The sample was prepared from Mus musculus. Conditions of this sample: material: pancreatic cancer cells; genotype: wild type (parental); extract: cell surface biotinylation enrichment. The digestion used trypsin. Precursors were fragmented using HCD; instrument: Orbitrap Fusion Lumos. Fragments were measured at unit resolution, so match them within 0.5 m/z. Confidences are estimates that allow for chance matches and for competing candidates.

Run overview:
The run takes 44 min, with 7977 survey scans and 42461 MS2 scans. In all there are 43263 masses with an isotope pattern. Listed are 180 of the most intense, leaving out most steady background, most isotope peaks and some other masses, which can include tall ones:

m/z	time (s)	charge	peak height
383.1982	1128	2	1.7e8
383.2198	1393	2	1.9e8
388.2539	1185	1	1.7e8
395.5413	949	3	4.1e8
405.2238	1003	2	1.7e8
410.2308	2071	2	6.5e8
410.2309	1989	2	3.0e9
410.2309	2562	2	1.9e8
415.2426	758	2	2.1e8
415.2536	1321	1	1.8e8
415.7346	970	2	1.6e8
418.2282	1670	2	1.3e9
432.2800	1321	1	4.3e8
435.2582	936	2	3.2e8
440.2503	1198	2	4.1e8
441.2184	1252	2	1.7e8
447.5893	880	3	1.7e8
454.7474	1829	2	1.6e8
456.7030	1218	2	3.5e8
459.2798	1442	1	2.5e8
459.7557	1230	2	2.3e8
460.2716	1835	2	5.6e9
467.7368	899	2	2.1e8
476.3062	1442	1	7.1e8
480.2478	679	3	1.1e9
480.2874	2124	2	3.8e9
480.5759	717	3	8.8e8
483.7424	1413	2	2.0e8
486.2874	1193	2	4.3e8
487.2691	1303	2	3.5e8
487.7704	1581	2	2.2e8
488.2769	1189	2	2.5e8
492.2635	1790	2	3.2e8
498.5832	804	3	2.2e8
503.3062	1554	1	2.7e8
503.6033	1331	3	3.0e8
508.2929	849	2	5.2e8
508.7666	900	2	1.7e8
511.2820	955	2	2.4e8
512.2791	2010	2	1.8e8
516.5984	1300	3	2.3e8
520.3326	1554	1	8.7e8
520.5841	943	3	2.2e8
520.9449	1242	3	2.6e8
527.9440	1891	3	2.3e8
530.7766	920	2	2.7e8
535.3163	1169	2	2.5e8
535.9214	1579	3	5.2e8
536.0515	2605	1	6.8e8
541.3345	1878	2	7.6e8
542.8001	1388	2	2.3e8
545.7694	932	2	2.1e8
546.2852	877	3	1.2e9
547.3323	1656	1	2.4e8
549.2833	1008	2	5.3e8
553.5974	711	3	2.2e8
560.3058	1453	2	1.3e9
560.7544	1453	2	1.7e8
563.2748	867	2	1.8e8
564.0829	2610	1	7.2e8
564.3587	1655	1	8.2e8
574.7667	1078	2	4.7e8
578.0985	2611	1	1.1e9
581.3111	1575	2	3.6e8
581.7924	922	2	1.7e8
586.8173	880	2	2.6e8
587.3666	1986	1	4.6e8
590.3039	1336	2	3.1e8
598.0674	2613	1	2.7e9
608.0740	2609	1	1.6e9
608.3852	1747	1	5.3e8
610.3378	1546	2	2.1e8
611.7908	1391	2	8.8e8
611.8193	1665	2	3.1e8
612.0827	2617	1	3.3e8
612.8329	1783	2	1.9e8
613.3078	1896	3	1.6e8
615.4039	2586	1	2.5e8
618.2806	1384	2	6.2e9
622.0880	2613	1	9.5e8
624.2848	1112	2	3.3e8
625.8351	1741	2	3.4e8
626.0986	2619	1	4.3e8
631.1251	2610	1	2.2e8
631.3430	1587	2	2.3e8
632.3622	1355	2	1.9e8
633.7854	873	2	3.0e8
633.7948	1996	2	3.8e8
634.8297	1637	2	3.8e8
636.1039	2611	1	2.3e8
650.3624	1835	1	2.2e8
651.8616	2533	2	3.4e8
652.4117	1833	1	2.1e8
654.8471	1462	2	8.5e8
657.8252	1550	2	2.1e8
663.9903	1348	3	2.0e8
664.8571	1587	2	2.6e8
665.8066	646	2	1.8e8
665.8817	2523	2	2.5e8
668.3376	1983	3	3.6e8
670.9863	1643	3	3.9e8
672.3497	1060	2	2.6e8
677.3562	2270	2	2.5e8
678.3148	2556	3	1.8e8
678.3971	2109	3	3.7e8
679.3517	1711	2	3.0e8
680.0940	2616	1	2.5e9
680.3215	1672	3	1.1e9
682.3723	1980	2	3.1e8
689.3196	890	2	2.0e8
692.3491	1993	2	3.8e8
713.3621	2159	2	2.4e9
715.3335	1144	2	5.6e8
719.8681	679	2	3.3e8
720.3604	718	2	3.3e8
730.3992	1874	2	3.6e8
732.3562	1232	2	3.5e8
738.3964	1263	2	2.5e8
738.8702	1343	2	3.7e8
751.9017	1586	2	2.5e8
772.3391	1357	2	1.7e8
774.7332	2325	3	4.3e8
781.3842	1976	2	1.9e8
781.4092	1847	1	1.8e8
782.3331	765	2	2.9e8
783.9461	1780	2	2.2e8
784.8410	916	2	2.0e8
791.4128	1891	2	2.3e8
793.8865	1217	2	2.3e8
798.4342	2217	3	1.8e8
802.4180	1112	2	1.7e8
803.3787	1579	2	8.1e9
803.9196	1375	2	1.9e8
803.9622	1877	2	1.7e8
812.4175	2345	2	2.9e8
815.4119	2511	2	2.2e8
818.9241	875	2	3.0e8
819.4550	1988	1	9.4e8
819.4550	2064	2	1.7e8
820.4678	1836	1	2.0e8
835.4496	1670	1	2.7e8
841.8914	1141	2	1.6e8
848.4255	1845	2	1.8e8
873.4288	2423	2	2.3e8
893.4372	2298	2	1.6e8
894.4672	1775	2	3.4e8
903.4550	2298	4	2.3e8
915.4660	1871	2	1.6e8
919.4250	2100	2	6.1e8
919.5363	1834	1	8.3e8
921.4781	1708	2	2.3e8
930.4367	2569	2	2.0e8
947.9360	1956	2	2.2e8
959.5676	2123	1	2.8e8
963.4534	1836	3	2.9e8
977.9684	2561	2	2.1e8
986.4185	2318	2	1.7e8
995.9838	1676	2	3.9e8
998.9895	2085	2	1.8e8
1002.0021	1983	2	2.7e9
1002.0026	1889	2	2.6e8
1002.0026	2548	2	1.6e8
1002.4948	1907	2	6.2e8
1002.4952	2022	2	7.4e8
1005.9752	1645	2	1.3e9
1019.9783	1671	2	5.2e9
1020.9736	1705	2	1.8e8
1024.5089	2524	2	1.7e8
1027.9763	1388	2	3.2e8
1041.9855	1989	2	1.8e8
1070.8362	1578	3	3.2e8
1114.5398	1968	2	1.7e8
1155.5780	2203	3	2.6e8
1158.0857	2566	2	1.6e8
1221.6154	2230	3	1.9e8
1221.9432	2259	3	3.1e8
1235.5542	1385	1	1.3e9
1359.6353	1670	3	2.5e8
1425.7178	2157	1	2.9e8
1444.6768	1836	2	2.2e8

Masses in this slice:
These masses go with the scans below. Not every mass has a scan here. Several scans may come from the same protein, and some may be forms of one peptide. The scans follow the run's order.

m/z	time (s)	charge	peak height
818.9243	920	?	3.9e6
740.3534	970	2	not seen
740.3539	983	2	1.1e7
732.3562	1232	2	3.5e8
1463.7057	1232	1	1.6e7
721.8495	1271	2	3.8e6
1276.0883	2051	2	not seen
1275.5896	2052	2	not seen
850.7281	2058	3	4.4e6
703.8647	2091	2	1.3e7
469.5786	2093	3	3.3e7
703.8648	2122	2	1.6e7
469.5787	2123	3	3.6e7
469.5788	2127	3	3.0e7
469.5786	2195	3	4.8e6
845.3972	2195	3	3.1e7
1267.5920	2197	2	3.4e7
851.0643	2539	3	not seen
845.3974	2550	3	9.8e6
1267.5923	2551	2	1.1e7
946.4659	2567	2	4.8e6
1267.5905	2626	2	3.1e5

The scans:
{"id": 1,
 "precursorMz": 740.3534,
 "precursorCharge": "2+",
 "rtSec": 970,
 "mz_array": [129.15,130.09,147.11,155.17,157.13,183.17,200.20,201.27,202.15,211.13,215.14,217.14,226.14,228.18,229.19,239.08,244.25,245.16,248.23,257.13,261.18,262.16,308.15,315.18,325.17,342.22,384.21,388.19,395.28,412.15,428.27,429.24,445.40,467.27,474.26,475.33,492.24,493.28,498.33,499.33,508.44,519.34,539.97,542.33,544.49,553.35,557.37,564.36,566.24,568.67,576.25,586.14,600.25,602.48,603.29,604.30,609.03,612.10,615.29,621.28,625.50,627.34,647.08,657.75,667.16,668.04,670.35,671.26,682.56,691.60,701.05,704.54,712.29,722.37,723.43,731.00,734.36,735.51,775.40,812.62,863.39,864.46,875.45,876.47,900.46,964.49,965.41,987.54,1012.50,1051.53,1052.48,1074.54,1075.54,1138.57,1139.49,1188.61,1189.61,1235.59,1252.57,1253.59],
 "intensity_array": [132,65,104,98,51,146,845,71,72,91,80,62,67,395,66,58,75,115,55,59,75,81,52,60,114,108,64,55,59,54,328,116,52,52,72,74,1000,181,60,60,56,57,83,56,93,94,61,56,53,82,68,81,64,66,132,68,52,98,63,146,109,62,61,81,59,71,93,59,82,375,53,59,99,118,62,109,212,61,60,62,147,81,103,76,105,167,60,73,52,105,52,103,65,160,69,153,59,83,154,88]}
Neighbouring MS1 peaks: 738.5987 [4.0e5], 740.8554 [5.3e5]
Annotation: 147.11 (y1 +K), 248.23 (y2 +T), 395.28 (y3 +M[+15.9949]), 492.24 (y4 +P), 621.28 (y5 +E), 734.36 (y6 +L), 863.39 (y7 +E), 964.49 (y8 +T), 1051.53 (y9 +S), 1138.57 (y10 +S), 1252.57 (y11 +N), 228.18 (b2 +NL), 342.22 (b3 +N), 429.24 (b4 +S), 129.15 (y1-H2O), 475.33 (y4-NH3), 603.29 (y5-H2O), 1235.59 (y11-NH3), 211.13 (b2-NH3), 325.17 (b3-NH3), 412.15 (b4-NH3), 498.33 (b5-H2O), 499.33 (b5-NH3), 600.25 (b6-NH3), 200.20 (a2), 493.28 (y4 13C), 735.51 (y6 13C), 864.46 (y7 13C), 965.41 (y8 13C), 1052.48 (y9 13C), 1139.49 (y10 13C), 1253.59 (y11 13C)
Best hit: NLNSSTELEPM[+15.9949]TK
Est. probability: 0.99
From: V-set and immunoglobulin domain-containing protein 1 (Vsig1, Q9D2J4)

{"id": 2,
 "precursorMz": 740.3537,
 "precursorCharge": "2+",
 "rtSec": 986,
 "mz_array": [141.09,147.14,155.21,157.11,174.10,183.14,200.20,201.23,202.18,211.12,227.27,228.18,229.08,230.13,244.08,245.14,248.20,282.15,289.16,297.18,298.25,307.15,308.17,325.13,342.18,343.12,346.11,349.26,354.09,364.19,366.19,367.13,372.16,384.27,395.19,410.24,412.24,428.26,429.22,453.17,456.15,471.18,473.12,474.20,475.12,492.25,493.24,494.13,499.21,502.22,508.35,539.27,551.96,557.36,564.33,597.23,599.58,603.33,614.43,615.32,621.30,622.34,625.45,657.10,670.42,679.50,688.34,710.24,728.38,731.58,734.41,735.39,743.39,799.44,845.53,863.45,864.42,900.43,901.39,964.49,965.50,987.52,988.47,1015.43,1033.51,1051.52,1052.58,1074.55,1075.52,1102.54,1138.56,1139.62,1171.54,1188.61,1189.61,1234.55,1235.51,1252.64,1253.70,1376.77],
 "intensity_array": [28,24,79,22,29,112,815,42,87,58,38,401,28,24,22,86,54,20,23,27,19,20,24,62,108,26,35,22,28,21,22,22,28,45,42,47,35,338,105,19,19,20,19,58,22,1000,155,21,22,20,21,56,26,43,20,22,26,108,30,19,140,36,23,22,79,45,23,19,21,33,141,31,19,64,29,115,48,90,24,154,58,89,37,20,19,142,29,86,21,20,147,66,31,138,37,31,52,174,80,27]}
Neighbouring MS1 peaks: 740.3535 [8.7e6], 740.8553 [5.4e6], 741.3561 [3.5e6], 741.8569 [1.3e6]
Same precursor as scan 1 and at about the same time. Recurring here: that scan's y4, y5, y6, y7, y8, y9, y10 and y11.
Annotation: 147.14 (y1 +K), 248.20 (y2 +T), 395.19 (y3 +M[+15.9949]), 492.25 (y4 +P), 621.30 (y5 +E), 734.41 (y6 +L), 863.45 (y7 +E), 964.49 (y8 +T), 1051.52 (y9 +S), 1138.56 (y10 +S), 1252.64 (y11 +N), 228.18 (b2 +NL), 342.18 (b3 +N), 429.22 (b4 +S), 603.33 (y5-H2O), 845.53 (y7-H2O), 1033.51 (y9-H2O), 1234.55 (y11-H2O), 211.12 (b2-NH3), 325.13 (b3-NH3), 412.24 (b4-NH3), 499.21 (b5-NH3), 728.38 (b7-H2O), 200.20 (a2), 493.24 (y4 13C), 622.34 (y5 13C), 735.39 (y6 13C), 864.42 (y7 13C), 965.50 (y8 13C), 1052.58 (y9 13C), 1139.62 (y10 13C), 1253.70 (y11 13C)
Best hit: NLNSSTELEPM[+15.9949]TK
Est. probability: 0.99
From: V-set and immunoglobulin domain-containing protein 1 (Vsig1, Q9D2J4)

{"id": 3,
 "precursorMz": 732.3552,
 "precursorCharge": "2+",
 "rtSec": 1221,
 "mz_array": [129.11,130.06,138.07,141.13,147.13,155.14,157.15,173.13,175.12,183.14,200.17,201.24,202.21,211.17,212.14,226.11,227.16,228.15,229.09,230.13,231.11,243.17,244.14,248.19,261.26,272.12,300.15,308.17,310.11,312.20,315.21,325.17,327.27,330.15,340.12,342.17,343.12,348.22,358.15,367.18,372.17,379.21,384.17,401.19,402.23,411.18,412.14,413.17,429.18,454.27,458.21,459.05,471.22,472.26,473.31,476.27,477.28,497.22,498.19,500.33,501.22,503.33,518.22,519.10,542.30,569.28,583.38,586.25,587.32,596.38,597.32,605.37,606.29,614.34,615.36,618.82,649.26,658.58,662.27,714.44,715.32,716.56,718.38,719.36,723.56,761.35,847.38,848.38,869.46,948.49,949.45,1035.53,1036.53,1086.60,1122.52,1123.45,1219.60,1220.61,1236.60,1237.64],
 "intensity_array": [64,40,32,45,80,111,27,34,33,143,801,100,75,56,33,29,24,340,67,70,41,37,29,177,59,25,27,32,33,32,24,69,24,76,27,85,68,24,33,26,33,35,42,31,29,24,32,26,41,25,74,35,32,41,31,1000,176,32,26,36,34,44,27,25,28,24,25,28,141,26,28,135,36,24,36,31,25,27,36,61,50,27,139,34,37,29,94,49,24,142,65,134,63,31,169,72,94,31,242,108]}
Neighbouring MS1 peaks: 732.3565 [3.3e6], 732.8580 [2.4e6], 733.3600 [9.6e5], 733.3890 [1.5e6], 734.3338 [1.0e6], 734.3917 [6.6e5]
Compared with scan 1, this peptide measures about 16.00 Da lighter. The peaks in common include scan 1's b2, b3, b4, y1 and y2. Shifted by that mass: that scan's y3 to 379.21, y4 to 476.27, y5 to 605.37, y6 to 718.38, y7 to 847.38.
Annotation: 147.13 (y1 +K), 248.19 (y2 +T), 379.21 (y3 +M), 476.27 (y4 +P), 605.37 (y5 +E), 718.38 (y6 +L), 847.38 (y7 +E), 948.49 (y8 +T), 1035.53 (y9 +S), 1122.52 (y10 +S), 1236.60 (y11 +N), 228.15 (b2 +NL), 342.17 (b3 +N), 429.18 (b4 +S), 129.11 (y1-H2O), 230.13 (y2-H2O), 458.21 (y4-H2O), 587.32 (y5-H2O), 1219.60 (y11-NH3), 211.17 (b2-NH3), 325.17 (b3-NH3), 411.18 (b4-H2O), 412.14 (b4-NH3), 200.17 (a2), 401.19 (a4), 477.28 (y4 13C), 606.29 (y5 13C), 719.36 (y6 13C), 848.38 (y7 13C), 949.45 (y8 13C), 1036.53 (y9 13C), 1123.45 (y10 13C), 1220.61 (y11-NH3 13C), 1237.64 (y11 13C)
Best hit: NLNSSTELEPMTK
Est. probability: 0.99
From: V-set and immunoglobulin domain-containing protein 1 (Vsig1, Q9D2J4)

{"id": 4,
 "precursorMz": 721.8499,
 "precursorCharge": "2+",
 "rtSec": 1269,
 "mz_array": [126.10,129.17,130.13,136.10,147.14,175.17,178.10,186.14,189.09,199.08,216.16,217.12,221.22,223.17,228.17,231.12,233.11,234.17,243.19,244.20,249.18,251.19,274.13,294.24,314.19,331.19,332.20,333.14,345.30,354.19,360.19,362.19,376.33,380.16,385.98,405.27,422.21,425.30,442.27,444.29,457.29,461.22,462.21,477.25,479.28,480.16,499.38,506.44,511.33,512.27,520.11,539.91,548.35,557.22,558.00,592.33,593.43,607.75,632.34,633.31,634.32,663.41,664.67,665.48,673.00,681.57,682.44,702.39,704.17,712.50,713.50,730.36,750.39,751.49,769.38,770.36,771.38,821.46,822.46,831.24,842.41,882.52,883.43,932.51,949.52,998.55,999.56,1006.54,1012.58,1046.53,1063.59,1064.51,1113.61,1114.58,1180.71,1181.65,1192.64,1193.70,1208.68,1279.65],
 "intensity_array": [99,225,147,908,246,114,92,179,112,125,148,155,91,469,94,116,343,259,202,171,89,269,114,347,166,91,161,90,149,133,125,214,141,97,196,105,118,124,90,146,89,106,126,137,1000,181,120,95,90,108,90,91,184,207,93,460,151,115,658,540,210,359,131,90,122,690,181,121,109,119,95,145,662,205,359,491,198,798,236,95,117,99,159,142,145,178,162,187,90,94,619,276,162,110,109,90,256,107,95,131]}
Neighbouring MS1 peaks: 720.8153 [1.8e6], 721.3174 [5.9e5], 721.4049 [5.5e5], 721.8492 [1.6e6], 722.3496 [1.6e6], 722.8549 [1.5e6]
Annotation: 147.14 (y1 +K), 294.24 (y2 +F), 422.21 (y3 +Q), 479.28 (y4 +G), 592.33 (y5 +I), 663.41 (y6 +A), 750.39 (y7 +S), 821.46 (y8 +A), 949.52 (y9 +Q), 1006.54 (y10 +G), 1063.59 (y11 +G), 1192.64 (y12 +E), 1279.65 (y13 +S), 251.19 (b2 +YS), 380.16 (b3 +E), 129.17 (y1-H2O), 405.27 (y3-NH3), 462.21 (y4-NH3), 932.51 (y9-NH3), 1046.53 (y11-NH3), 233.11 (b2-H2O), 362.19 (b3-H2O), 223.17 (a2), 480.16 (y4 13C), 593.43 (y5 13C), 751.49 (y7 13C), 822.46 (y8 13C), 1064.51 (y11 13C), 1193.70 (y12 13C)
Best hit: YSEGGQASAIGQFK
Est. probability: 0.99
From: V-set and immunoglobulin domain-containing protein 1 (Vsig1, Q9D2J4)

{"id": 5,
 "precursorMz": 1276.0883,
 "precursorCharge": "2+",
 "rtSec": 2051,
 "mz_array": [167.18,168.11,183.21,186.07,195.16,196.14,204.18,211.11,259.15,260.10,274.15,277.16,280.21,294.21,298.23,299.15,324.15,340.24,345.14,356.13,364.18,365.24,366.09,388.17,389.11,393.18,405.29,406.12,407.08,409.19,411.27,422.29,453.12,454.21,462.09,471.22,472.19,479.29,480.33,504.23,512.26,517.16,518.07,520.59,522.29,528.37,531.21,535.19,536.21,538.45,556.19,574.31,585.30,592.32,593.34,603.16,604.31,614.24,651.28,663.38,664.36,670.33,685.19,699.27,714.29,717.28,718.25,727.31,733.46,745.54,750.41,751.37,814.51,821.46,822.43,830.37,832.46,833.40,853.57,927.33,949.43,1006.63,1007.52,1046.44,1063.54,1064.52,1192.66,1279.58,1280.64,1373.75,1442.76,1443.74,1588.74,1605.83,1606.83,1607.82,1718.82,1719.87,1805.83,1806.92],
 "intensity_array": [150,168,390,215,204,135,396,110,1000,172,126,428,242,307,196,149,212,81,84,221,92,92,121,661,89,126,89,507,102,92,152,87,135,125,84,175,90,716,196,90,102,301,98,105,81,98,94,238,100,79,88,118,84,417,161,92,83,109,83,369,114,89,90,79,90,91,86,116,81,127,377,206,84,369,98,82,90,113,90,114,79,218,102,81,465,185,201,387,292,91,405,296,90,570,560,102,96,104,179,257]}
Annotation: 294.21 (y2 +FK), 422.29 (y3 +Q), 479.29 (y4 +G), 592.32 (y5 +I), 663.38 (y6 +A), 750.41 (y7 +S), 821.46 (y8 +A), 949.43 (y9 +Q), 1006.63 (y10 +G), 1063.54 (y11 +G), 1192.66 (y12 +E), 1279.58 (y13 +S), 1442.76 (y14 +Y), 1605.83 (y15 +Y), 1718.82 (y16 +I), 1805.83 (y17 +S), 277.16 (b2 +EM[+15.9949]), 406.12 (b3 +E), 535.19 (b4 +E), 832.46 (b7 +PIS), 574.31 (y5-H2O), 1588.74 (y15-NH3), 259.15 (b2-H2O), 388.17 (b3-H2O), 517.16 (b4-H2O), 614.24 (b5-H2O), 727.31 (b6-H2O), 927.33 (b8-H2O), 717.28 (a6), 389.11 (b3-H2O 13C), 407.08 (b3 13C), 480.33 (y4 13C), 518.07 (b4-H2O 13C), 536.21 (b4 13C), 593.34 (y5 13C), 664.36 (y6 13C), 751.37 (y7 13C), 822.43 (y8 13C), 1007.52 (y10 13C), 1064.52 (y11 13C), 1280.64 (y13 13C), 1443.74 (y14 13C), 1606.83 (y15 13C), 1719.87 (y16 13C)
Best hit: EM[+15.9949]EEPISIYYSEGGQASAIGQFK at M+1
Est. probability: 0.99
From: V-set and immunoglobulin domain-containing protein 1 (Vsig1, Q9D2J4)

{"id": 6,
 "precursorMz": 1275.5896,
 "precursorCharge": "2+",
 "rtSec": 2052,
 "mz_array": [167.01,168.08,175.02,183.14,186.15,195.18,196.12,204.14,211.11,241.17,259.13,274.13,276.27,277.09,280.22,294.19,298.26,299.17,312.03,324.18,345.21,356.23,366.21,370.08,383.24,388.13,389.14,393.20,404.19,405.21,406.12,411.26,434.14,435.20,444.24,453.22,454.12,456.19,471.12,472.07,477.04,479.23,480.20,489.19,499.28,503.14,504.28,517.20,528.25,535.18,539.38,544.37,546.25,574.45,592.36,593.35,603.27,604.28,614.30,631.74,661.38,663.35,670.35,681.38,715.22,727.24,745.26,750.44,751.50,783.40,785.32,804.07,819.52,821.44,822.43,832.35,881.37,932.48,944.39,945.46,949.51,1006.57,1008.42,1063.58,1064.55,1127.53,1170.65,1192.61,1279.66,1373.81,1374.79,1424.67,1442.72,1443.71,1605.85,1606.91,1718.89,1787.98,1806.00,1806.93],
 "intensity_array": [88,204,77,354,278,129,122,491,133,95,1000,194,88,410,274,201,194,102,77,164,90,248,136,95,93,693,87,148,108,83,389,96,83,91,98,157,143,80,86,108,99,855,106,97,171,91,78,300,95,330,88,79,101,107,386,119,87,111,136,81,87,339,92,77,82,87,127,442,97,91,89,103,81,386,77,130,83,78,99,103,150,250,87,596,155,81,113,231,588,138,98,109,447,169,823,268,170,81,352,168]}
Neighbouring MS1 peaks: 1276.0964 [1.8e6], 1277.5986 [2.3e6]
Relative to scan 4, this peptide measures about 1107.48 Da heavier. Shared peaks include that scan's y6, y7, y8, y9, y10, y11, y12 and y13.
Annotation: 294.19 (y2 +FK), 479.23 (y4 +GQ), 592.36 (y5 +I), 663.35 (y6 +A), 750.44 (y7 +S), 821.44 (y8 +A), 949.51 (y9 +Q), 1006.57 (y10 +G), 1063.58 (y11 +G), 1192.61 (y12 +E), 1279.66 (y13 +S), 1442.72 (y14 +Y), 1605.85 (y15 +Y), 1718.89 (y16 +I), 1806.00 (y17 +S), 277.09 (b2 +EM[+15.9949]), 406.12 (b3 +E), 535.18 (b4 +E), 745.26 (b6 +PI), 832.35 (b7 +S), 945.46 (b8 +I), 276.27 (y2-H2O), 404.19 (y3-H2O), 932.48 (y9-NH3), 1424.67 (y14-H2O), 259.13 (b2-H2O), 388.13 (b3-H2O), 517.20 (b4-H2O), 614.30 (b5-H2O), 727.24 (b6-H2O), 604.28 (a5), 389.14 (b3-H2O 13C), 480.20 (y4 13C), 593.35 (y5 13C), 751.50 (y7 13C), 822.43 (y8 13C), 1064.55 (y11 13C), 1443.71 (y14 13C), 1606.91 (y15 13C), 1806.93 (y17 13C)
Best hit: EM[+15.9949]EEPISIYYSEGGQASAIGQFK
Est. probability: 0.99
From: V-set and immunoglobulin domain-containing protein 1 (Vsig1, Q9D2J4)

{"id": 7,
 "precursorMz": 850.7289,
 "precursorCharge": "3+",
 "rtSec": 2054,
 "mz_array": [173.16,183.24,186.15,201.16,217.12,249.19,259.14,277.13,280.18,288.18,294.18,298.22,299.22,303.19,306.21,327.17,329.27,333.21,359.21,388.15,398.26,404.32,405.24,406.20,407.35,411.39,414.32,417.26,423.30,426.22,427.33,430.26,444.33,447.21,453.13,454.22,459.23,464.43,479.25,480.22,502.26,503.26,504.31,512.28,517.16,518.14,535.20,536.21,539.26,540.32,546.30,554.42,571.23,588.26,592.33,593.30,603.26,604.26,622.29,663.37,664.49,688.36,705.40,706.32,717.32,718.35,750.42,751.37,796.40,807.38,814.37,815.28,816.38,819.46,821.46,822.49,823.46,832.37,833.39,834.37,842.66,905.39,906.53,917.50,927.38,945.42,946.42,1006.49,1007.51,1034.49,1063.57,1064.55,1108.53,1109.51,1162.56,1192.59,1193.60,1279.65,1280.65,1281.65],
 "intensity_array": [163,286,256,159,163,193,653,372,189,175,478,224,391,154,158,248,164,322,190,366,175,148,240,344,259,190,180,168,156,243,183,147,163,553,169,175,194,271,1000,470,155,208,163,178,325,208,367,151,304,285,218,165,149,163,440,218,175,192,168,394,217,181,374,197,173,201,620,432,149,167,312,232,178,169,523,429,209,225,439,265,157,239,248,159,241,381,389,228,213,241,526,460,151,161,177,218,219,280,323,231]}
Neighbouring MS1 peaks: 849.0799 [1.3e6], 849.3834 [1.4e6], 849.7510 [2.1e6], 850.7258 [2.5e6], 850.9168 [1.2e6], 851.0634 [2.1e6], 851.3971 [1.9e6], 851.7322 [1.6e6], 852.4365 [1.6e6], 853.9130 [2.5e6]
The same neutral mass as scan 6, at another charge and at about the same time. Shared peaks include scan 6's y5, y6, y7, y8, y10, y11, y12 and y13.
Annotation: 294.18 (y2 +FK), 479.25 (y4 +GQ), 592.33 (y5 +I), 663.37 (y6 +A), 750.42 (y7 +S), 821.46 (y8 +A), 411.39 (y8 2+), 1006.49 (y10 +GQ), 1063.57 (y11 +G), 1192.59 (y12 +E), 1279.65 (y13 +S), 277.13 (b2 +EM[+15.9949]), 406.20 (b3 +E), 535.20 (b4 +E), 832.37 (b7 +PIS), 945.42 (b8 +I), 1108.53 (b9 +Y), 405.24 (y3-NH3), 388.15 (b3-H2O), 517.16 (b4-H2O), 814.37 (b7-H2O), 927.38 (b8-H2O), 604.26 (a5), 717.32 (a6), 536.21 (b4 13C), 593.30 (y5 13C), 664.49 (y6 13C)
Best hit: EM[+15.9949]EEPISIYYSEGGQASAIGQFK
Est. probability: 0.99
From: V-set and immunoglobulin domain-containing protein 1 (Vsig1, Q9D2J4)

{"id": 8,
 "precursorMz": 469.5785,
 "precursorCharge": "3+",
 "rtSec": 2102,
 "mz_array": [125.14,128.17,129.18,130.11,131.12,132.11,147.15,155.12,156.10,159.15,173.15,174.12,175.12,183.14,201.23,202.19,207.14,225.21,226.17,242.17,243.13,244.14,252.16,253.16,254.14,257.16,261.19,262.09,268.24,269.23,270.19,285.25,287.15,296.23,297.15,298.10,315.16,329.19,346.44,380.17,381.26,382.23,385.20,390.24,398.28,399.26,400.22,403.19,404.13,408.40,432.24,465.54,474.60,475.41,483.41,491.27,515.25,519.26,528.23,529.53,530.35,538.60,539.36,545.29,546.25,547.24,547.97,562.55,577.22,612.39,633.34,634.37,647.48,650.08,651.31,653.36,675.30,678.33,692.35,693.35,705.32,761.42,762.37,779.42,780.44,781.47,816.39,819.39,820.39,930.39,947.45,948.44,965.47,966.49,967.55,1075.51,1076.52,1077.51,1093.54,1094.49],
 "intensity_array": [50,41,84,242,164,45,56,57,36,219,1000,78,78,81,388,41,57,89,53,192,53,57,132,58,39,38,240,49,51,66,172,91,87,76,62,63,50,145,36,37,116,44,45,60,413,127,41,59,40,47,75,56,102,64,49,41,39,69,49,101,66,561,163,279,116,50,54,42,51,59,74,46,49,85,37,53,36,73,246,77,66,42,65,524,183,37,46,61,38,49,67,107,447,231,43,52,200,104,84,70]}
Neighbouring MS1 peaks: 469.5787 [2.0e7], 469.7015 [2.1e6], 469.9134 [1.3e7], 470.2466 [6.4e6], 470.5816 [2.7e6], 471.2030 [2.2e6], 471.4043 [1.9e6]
Annotation: 147.15 (y1 +K), 261.19 (y2 +N), 398.28 (y3 +H), 545.29 (y4 +F), 692.35 (y5 +F), 779.42 (y6 +S), 390.24 (y6 2+), 965.47 (y7 +W), 483.41 (y7 2+), 1093.54 (y8 +Q), 647.48 (y10 2+ +SI), 201.23 (b2 +LS), 129.18 (y1-H2O), 130.11 (y1-NH3), 244.14 (y2-NH3), 948.44 (y7-NH3), 1076.52 (y8-NH3), 183.14 (b2-H2O), 296.23 (b3-H2O), 173.15 (a2), 381.26 (y3-NH3 or y6-H2O 2+), 159.15 (Imm-W), 399.26 (y3 13C), 546.25 (y4 13C), 693.35 (y5 13C), 780.44 (y6 13C), 966.49 (y7 13C), 1077.51 (y8-NH3 13C), 1094.49 (y8 13C)
Best hit: LSIQWSFFHNK
Est. probability: 0.99
From: V-set and immunoglobulin domain-containing protein 1 (Vsig1, Q9D2J4)

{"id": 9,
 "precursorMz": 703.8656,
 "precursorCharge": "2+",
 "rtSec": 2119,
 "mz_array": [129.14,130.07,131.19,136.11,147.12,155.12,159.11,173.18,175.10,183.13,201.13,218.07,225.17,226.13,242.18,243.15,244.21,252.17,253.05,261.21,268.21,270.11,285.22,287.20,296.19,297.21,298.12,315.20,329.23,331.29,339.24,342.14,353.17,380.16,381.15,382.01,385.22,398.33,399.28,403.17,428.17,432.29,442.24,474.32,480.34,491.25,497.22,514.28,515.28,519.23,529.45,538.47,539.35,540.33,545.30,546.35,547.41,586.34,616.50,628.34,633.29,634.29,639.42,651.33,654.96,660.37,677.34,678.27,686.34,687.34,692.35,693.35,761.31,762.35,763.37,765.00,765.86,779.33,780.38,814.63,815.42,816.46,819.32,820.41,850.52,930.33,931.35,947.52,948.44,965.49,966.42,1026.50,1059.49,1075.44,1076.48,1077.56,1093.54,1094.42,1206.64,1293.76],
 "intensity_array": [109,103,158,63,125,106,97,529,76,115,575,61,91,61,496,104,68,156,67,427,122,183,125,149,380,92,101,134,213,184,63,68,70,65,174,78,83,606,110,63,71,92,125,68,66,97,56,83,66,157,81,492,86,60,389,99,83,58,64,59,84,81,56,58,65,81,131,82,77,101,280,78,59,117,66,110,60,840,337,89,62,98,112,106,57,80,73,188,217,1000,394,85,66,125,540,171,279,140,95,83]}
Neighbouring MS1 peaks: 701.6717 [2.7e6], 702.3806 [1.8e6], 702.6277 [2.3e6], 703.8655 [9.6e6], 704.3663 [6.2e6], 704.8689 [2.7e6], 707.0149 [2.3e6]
Same neutral mass as scan 8, at another charge and at about the same time. Recurring here: that scan's y1, y2, y3, y4, y5, y6, y7 and y8.
Annotation: 147.12 (y1 +K), 261.21 (y2 +N), 398.33 (y3 +H), 545.30 (y4 +F), 692.35 (y5 +F), 779.33 (y6 +S), 965.49 (y7 +W), 1093.54 (y8 +Q), 1206.64 (y9 +I), 1293.76 (y10 +S), 201.13 (b2 +LS), 442.24 (b4 +IQ), 628.34 (b5 +W), 129.14 (y1-H2O), 380.16 (y3-H2O), 761.31 (y6-H2O), 762.35 (y6-NH3), 948.44 (y7-NH3), 1076.48 (y8-NH3), 538.47 (y8-H2O 2+), 183.13 (b2-H2O), 296.19 (b3-H2O), 173.18 (a2), 159.11 (Imm-W), 399.28 (y3 13C), 546.35 (y4 13C), 693.35 (y5 13C), 763.37 (y6-NH3 13C), 780.38 (y6 13C), 966.42 (y7 13C), 1077.56 (y8-NH3 13C), 1094.42 (y8 13C)
Best hit: LSIQWSFFHNK
Est. probability: 0.99
From: V-set and immunoglobulin domain-containing protein 1 (Vsig1, Q9D2J4)

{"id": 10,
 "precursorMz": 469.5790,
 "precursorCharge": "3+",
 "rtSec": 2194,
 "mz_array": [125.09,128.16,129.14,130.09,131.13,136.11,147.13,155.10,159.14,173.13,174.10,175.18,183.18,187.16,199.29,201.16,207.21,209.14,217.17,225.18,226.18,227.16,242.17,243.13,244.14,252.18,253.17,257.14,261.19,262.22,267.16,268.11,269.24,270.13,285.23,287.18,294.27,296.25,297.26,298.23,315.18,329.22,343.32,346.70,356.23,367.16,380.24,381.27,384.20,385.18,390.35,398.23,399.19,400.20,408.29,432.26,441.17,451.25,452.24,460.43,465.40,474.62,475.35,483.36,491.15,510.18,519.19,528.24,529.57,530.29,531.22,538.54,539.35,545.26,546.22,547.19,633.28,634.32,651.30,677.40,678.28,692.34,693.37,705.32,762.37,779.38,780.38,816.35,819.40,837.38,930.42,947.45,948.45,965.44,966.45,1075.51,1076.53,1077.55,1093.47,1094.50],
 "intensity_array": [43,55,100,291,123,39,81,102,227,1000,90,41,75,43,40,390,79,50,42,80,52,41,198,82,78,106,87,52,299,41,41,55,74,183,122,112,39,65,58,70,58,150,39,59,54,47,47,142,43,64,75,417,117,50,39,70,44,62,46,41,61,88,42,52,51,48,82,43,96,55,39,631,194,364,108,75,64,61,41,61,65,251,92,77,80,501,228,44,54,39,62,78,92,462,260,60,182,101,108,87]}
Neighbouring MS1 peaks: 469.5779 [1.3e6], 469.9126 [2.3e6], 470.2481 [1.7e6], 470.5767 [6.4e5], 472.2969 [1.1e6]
The same neutral mass as scan 9, at another charge. The peaks in common include that scan's y1, y2, y3, y4, y5, y6, y7 and y8.
Annotation: 147.13 (y1 +K), 261.19 (y2 +N), 398.23 (y3 +H), 545.26 (y4 +F), 692.34 (y5 +F), 346.70 (y5 2+), 779.38 (y6 +S), 390.35 (y6 2+), 965.44 (y7 +W), 483.36 (y7 2+), 1093.47 (y8 +Q), 201.16 (b2 +LS), 129.14 (y1-H2O), 130.09 (y1-NH3), 380.24 (y3-H2O), 528.24 (y4-NH3), 762.37 (y6-NH3), 948.45 (y7-NH3), 1076.53 (y8-NH3), 173.13 (a2), 381.27 (y6-H2O 2+ or y3-NH3), 159.14 (Imm-W), 399.19 (y3 13C), 546.22 (y4 13C), 693.37 (y5 13C), 780.38 (y6 13C), 966.45 (y7 13C), 1077.55 (y8-NH3 13C), 1094.50 (y8 13C)
Best hit: LSIQWSFFHNK
Est. probability: 0.99
From: V-set and immunoglobulin domain-containing protein 1 (Vsig1, Q9D2J4)

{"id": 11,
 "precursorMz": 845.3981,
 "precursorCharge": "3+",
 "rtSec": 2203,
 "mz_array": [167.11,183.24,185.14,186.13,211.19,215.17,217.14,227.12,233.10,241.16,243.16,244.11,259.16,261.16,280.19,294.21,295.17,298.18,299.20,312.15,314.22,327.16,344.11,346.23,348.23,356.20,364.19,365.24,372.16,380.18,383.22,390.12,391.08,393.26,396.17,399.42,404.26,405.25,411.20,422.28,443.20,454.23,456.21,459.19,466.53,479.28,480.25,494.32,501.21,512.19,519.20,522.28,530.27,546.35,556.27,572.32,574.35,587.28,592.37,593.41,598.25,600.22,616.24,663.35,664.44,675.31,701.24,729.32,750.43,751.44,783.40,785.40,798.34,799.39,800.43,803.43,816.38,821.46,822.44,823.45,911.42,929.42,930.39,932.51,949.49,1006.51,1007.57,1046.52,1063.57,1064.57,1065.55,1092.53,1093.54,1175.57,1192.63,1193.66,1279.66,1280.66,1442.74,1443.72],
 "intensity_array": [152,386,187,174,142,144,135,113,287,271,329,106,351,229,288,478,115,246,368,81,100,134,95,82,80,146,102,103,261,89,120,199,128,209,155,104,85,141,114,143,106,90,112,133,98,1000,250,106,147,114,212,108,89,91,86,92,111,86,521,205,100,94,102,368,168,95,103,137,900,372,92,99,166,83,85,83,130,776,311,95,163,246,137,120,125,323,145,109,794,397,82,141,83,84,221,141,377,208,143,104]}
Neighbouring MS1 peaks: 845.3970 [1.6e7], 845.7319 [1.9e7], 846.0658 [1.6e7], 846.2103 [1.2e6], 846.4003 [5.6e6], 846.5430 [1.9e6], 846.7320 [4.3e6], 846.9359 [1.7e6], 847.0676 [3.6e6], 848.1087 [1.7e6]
Relative to scan 6, the neutral mass is about 15.99 Da lighter. Shared peaks include scan 6's y7, y8, y9, y10, y11, y12, y13 and y14. Shifted by that mass: that scan's b2 to 261.16, b3 to 390.12, b4 to 519.20, b6 to 729.32, b7 to 816.38.
Annotation: 294.21 (y2 +FK), 422.28 (y3 +Q), 479.28 (y4 +G), 592.37 (y5 +I), 663.35 (y6 +A), 750.43 (y7 +S), 821.46 (y8 +A), 411.20 (y8 2+), 949.49 (y9 +Q), 1006.51 (y10 +G), 1063.57 (y11 +G), 1192.63 (y12 +E), 1279.66 (y13 +S), 1442.74 (y14 +Y), 261.16 (b2 +EM), 390.12 (b3 +E), 519.20 (b4 +E), 616.24 (b5 +P), 729.32 (b6 +I), 816.38 (b7 +S), 929.42 (b8 +I), 1092.53 (b9 +Y), 404.26 (y3-H2O), 405.25 (y3-NH3), 574.35 (y5-H2O), 932.51 (y9-NH3), 243.16 (b2-H2O), 372.16 (b3-H2O), 501.21 (b4-H2O), 598.25 (b5-H2O), 798.34 (b7-H2O), 911.42 (b8-H2O), 233.10 (a2), 803.43 (y15 2+ or y8-H2O), 480.25 (y4 13C), 593.41 (y5 13C), 664.44 (y6 13C), 751.44 (y7 13C), 799.39 (b7-H2O 13C), 822.44 (y8 13C), 930.39 (b8 13C), 1007.57 (y10 13C), 1064.57 (y11 13C), 1093.54 (b9 13C), 1193.66 (y12 13C), 1280.66 (y13 13C), 1443.72 (y14 13C)
Best hit: EMEEPISIYYSEGGQASAIGQFK
Est. probability: 0.99
From: V-set and immunoglobulin domain-containing protein 1 (Vsig1, Q9D2J4)

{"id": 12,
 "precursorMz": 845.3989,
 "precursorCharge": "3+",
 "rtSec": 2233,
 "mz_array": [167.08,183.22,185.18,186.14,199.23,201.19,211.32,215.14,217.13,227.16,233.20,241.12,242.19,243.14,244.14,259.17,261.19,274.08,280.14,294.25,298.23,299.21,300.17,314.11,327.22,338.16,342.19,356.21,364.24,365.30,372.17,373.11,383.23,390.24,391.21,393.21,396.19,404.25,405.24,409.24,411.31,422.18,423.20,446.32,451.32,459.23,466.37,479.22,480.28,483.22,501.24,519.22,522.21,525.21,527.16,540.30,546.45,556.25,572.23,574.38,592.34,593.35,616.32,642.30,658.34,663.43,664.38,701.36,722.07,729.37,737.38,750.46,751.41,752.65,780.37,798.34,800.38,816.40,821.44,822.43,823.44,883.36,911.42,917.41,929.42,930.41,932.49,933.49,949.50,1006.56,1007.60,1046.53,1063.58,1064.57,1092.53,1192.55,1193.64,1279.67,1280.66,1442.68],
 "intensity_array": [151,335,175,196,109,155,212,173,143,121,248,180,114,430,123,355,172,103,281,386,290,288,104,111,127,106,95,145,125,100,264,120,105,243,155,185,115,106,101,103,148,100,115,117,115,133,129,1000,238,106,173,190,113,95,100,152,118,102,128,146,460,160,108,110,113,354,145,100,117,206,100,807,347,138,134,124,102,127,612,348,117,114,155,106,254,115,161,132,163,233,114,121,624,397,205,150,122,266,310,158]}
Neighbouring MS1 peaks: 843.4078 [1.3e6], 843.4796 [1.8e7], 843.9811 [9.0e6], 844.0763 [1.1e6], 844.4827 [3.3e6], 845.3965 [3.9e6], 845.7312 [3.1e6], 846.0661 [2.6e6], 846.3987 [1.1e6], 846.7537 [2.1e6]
The same precursor as scan 11. Recurring here: that scan's y8, y8 2+, y9, y10, y11, y12, y13 and y14.
Annotation: 294.25 (y2 +FK), 422.18 (y3 +Q), 479.22 (y4 +G), 592.34 (y5 +I), 663.43 (y6 +A), 750.46 (y7 +S), 821.44 (y8 +A), 411.31 (y8 2+), 949.50 (y9 +Q), 1006.56 (y10 +G), 1063.58 (y11 +G), 1192.55 (y12 +E), 1279.67 (y13 +S), 1442.68 (y14 +Y), 722.07 (y14 2+), 261.19 (b2 +EM), 390.24 (b3 +E), 519.22 (b4 +E), 616.32 (b5 +P), 729.37 (b6 +I), 816.40 (b7 +S), 929.42 (b8 +I), 1092.53 (b9 +Y), 404.25 (y3-H2O), 574.38 (y5-H2O), 932.49 (y9-NH3), 243.14 (b2-H2O), 372.17 (b3-H2O), 501.24 (b4-H2O), 798.34 (b7-H2O), 911.42 (b8-H2O), 233.20 (a2), 701.36 (a6), 480.28 (y4 13C), 593.35 (y5 13C), 664.38 (y6 13C), 751.41 (y7 13C), 822.43 (y8 13C), 930.41 (b8 13C), 1007.60 (y10 13C), 1064.57 (y11 13C), 1193.64 (y12 13C)
Best hit: EMEEPISIYYSEGGQASAIGQFK
Est. probability: 0.99
From: V-set and immunoglobulin domain-containing protein 1 (Vsig1, Q9D2J4)

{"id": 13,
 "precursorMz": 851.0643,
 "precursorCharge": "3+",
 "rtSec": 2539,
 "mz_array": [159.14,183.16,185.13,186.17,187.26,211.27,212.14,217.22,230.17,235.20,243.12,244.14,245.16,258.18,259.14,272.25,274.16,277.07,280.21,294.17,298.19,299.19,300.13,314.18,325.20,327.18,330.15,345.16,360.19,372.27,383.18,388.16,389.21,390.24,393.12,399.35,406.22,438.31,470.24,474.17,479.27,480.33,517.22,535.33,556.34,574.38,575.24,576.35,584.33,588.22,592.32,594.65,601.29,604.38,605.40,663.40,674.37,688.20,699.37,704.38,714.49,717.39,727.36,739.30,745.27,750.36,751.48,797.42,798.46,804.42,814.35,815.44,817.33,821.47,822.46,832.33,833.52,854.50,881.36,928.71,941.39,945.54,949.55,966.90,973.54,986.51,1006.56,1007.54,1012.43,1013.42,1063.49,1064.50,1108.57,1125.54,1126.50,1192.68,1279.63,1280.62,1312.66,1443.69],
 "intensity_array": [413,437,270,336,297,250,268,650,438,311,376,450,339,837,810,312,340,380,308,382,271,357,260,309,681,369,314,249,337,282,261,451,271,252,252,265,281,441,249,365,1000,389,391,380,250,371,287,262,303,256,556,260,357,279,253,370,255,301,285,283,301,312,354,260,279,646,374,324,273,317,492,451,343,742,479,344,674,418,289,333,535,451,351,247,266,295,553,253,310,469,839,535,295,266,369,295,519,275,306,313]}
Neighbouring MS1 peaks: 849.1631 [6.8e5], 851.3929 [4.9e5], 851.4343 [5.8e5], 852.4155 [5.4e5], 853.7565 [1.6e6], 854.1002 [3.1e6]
Annotation: 294.17 (y2 +FK), 479.27 (y4 +GQ), 592.32 (y5 +I), 663.40 (y6 +A), 750.36 (y7 +S), 821.47 (y8 +A), 949.55 (y9 +Q), 1006.56 (y10 +G), 1063.49 (y11 +G), 1192.68 (y12 +E), 1279.63 (y13 +S), 277.07 (b2 +EM[+15.9949]), 406.22 (b3 +E), 745.27 (b6 +EPI), 832.33 (b7 +S), 1108.57 (b9 +IY), 574.38 (y5-H2O), 388.16 (b3-H2O), 814.35 (b7-H2O), 480.33 (y4 13C), 751.48 (y7 13C), 822.46 (y8 13C), 1007.54 (y10 13C), 1064.50 (y11 13C), 1280.62 (y13 13C)
Best hit: EM[+15.9949]EEPISIYYSEGGQASAIGQFK at M+1
Est. probability: 0.99
From: V-set and immunoglobulin domain-containing protein 1 (Vsig1, Q9D2J4)

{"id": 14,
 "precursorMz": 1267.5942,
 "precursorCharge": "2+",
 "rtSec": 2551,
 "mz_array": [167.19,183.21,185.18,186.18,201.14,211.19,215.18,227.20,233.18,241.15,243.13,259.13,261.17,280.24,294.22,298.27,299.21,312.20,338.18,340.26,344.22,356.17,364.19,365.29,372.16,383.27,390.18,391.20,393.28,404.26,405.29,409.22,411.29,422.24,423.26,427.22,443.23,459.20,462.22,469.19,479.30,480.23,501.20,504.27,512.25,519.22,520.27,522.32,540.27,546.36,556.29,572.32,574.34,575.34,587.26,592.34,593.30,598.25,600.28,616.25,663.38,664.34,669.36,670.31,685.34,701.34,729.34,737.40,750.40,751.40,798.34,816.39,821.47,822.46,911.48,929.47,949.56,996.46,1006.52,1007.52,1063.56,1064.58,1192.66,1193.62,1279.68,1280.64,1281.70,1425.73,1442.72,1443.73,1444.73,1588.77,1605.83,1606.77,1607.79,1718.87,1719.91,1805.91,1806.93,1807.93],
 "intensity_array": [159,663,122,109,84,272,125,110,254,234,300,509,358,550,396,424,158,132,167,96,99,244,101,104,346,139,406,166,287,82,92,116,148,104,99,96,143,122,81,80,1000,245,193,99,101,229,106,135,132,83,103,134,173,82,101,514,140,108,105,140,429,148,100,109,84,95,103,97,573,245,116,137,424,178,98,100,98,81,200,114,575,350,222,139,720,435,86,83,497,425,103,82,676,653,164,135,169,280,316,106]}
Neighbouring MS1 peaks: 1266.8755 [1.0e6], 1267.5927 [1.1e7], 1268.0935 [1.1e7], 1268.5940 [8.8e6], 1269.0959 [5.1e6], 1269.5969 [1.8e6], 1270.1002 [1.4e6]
The same neutral mass as scan 12, at another charge, but 5 min later. The peaks in common include that scan's y7, y8, y9, y10, y11, y12, y13 and y14.
Annotation: 294.22 (y2 +FK), 422.24 (y3 +Q), 479.30 (y4 +G), 592.34 (y5 +I), 663.38 (y6 +A), 750.40 (y7 +S), 821.47 (y8 +A), 949.56 (y9 +Q), 1006.52 (y10 +G), 1063.56 (y11 +G), 1192.66 (y12 +E), 1279.68 (y13 +S), 1442.72 (y14 +Y), 1605.83 (y15 +Y), 1718.87 (y16 +I), 1805.91 (y17 +S), 261.17 (b2 +EM), 390.18 (b3 +E), 519.22 (b4 +E), 616.25 (b5 +P), 729.34 (b6 +I), 816.39 (b7 +S), 929.47 (b8 +I), 404.26 (y3-H2O), 405.29 (y3-NH3), 462.22 (y4-NH3), 574.34 (y5-H2O), 1425.73 (y14-NH3), 1588.77 (y15-NH3), 243.13 (b2-H2O), 372.16 (b3-H2O), 501.20 (b4-H2O), 598.25 (b5-H2O), 798.34 (b7-H2O), 911.48 (b8-H2O), 233.18 (a2), 701.34 (a6), 480.23 (y4 13C), 520.27 (b4 13C), 593.30 (y5 13C), 664.34 (y6 13C), 751.40 (y7 13C), 822.46 (y8 13C), 1007.52 (y10 13C), 1064.58 (y11 13C), 1193.62 (y12 13C), 1280.64 (y13 13C), 1443.73 (y14 13C), 1606.77 (y15 13C), 1719.91 (y16 13C), 1806.93 (y17 13C)
Best hit: EMEEPISIYYSEGGQASAIGQFK
Est. probability: 0.99
From: V-set and immunoglobulin domain-containing protein 1 (Vsig1, Q9D2J4)

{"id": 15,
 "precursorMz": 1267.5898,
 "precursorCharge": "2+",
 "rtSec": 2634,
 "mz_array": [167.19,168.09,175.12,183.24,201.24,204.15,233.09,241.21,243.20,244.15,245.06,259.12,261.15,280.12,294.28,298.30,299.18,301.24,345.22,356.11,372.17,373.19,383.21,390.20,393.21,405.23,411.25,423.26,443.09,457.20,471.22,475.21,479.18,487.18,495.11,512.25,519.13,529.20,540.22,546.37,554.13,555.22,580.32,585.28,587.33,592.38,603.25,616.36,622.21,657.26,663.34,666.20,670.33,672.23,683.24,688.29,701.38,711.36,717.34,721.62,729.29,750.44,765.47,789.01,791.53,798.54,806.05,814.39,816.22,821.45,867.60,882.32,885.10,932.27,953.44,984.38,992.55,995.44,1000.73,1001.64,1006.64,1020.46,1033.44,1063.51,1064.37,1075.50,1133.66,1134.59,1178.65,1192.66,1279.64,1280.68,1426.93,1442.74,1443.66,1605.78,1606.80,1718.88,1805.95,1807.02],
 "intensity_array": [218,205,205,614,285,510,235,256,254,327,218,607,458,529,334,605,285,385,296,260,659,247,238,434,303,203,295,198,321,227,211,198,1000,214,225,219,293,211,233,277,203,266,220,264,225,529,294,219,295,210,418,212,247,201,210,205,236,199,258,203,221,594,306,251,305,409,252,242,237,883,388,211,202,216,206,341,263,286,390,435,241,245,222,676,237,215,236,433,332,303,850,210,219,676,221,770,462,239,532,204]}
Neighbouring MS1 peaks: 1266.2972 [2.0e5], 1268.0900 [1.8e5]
Same neutral mass as scan 11, in a different charge state, but 7 min later. Shared peaks include scan 11's y6, y7, y8, y10, y11, y12, y13 and y14.
Annotation: 294.28 (y2 +FK), 479.18 (y4 +GQ), 592.38 (y5 +I), 663.34 (y6 +A), 750.44 (y7 +S), 821.45 (y8 +A), 1006.64 (y10 +GQ), 1063.51 (y11 +G), 1192.66 (y12 +E), 1279.64 (y13 +S), 1442.74 (y14 +Y), 1605.78 (y15 +Y), 1718.88 (y16 +I), 1805.95 (y17 +S), 261.15 (b2 +EM), 390.20 (b3 +E), 519.13 (b4 +E), 616.36 (b5 +P), 729.29 (b6 +I), 816.22 (b7 +S), 405.23 (y3-NH3), 243.20 (b2-H2O), 372.17 (b3-H2O), 711.36 (b6-H2O), 233.09 (a2), 701.38 (a6), 1064.37 (y11 13C), 1280.68 (y13 13C), 1443.66 (y14 13C), 1606.80 (y15 13C), 1807.02 (y17 13C)
Best hit: EMEEPISIYYSEGGQASAIGQFK
Est. probability: 0.99
From: V-set and immunoglobulin domain-containing protein 1 (Vsig1, Q9D2J4)

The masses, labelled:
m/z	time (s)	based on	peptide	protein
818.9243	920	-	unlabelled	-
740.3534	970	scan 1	NLNSSTELEPM[+15.9949]TK	Vsig1
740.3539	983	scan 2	NLNSSTELEPM[+15.9949]TK	Vsig1
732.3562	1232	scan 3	NLNSSTELEPMTK	Vsig1
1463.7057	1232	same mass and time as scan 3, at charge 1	NLNSSTELEPMTK	Vsig1
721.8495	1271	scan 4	YSEGGQASAIGQFK	Vsig1
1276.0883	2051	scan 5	EM[+15.9949]EEPISIYYSEGGQASAIGQFK at M+1	Vsig1
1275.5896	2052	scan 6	EM[+15.9949]EEPISIYYSEGGQASAIGQFK	Vsig1
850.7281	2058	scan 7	EM[+15.9949]EEPISIYYSEGGQASAIGQFK	Vsig1
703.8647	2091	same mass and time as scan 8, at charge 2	LSIQWSFFHNK	Vsig1
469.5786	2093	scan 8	LSIQWSFFHNK	Vsig1
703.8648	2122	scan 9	LSIQWSFFHNK	Vsig1
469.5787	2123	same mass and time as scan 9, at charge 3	LSIQWSFFHNK	Vsig1
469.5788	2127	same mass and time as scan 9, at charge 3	LSIQWSFFHNK	Vsig1
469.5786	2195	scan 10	LSIQWSFFHNK	Vsig1
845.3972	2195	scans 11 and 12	EMEEPISIYYSEGGQASAIGQFK	Vsig1
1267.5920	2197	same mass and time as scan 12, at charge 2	EMEEPISIYYSEGGQASAIGQFK	Vsig1
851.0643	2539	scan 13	EM[+15.9949]EEPISIYYSEGGQASAIGQFK at M+1	Vsig1
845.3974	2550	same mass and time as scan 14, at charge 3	EMEEPISIYYSEGGQASAIGQFK	Vsig1
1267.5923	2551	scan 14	EMEEPISIYYSEGGQASAIGQFK	Vsig1
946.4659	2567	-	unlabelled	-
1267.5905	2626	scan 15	EMEEPISIYYSEGGQASAIGQFK	Vsig1

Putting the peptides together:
- Scans 1, 2, 3, 4, 5, 6, 7, 8, 9, 10, 11, 12, 13, 14 and 15: 4 peptides of V-set and immunoglobulin domain-containing protein 1 (Vsig1, Q9D2J4). These scans cover residues 56-89 and 270-282 of its 407 residues.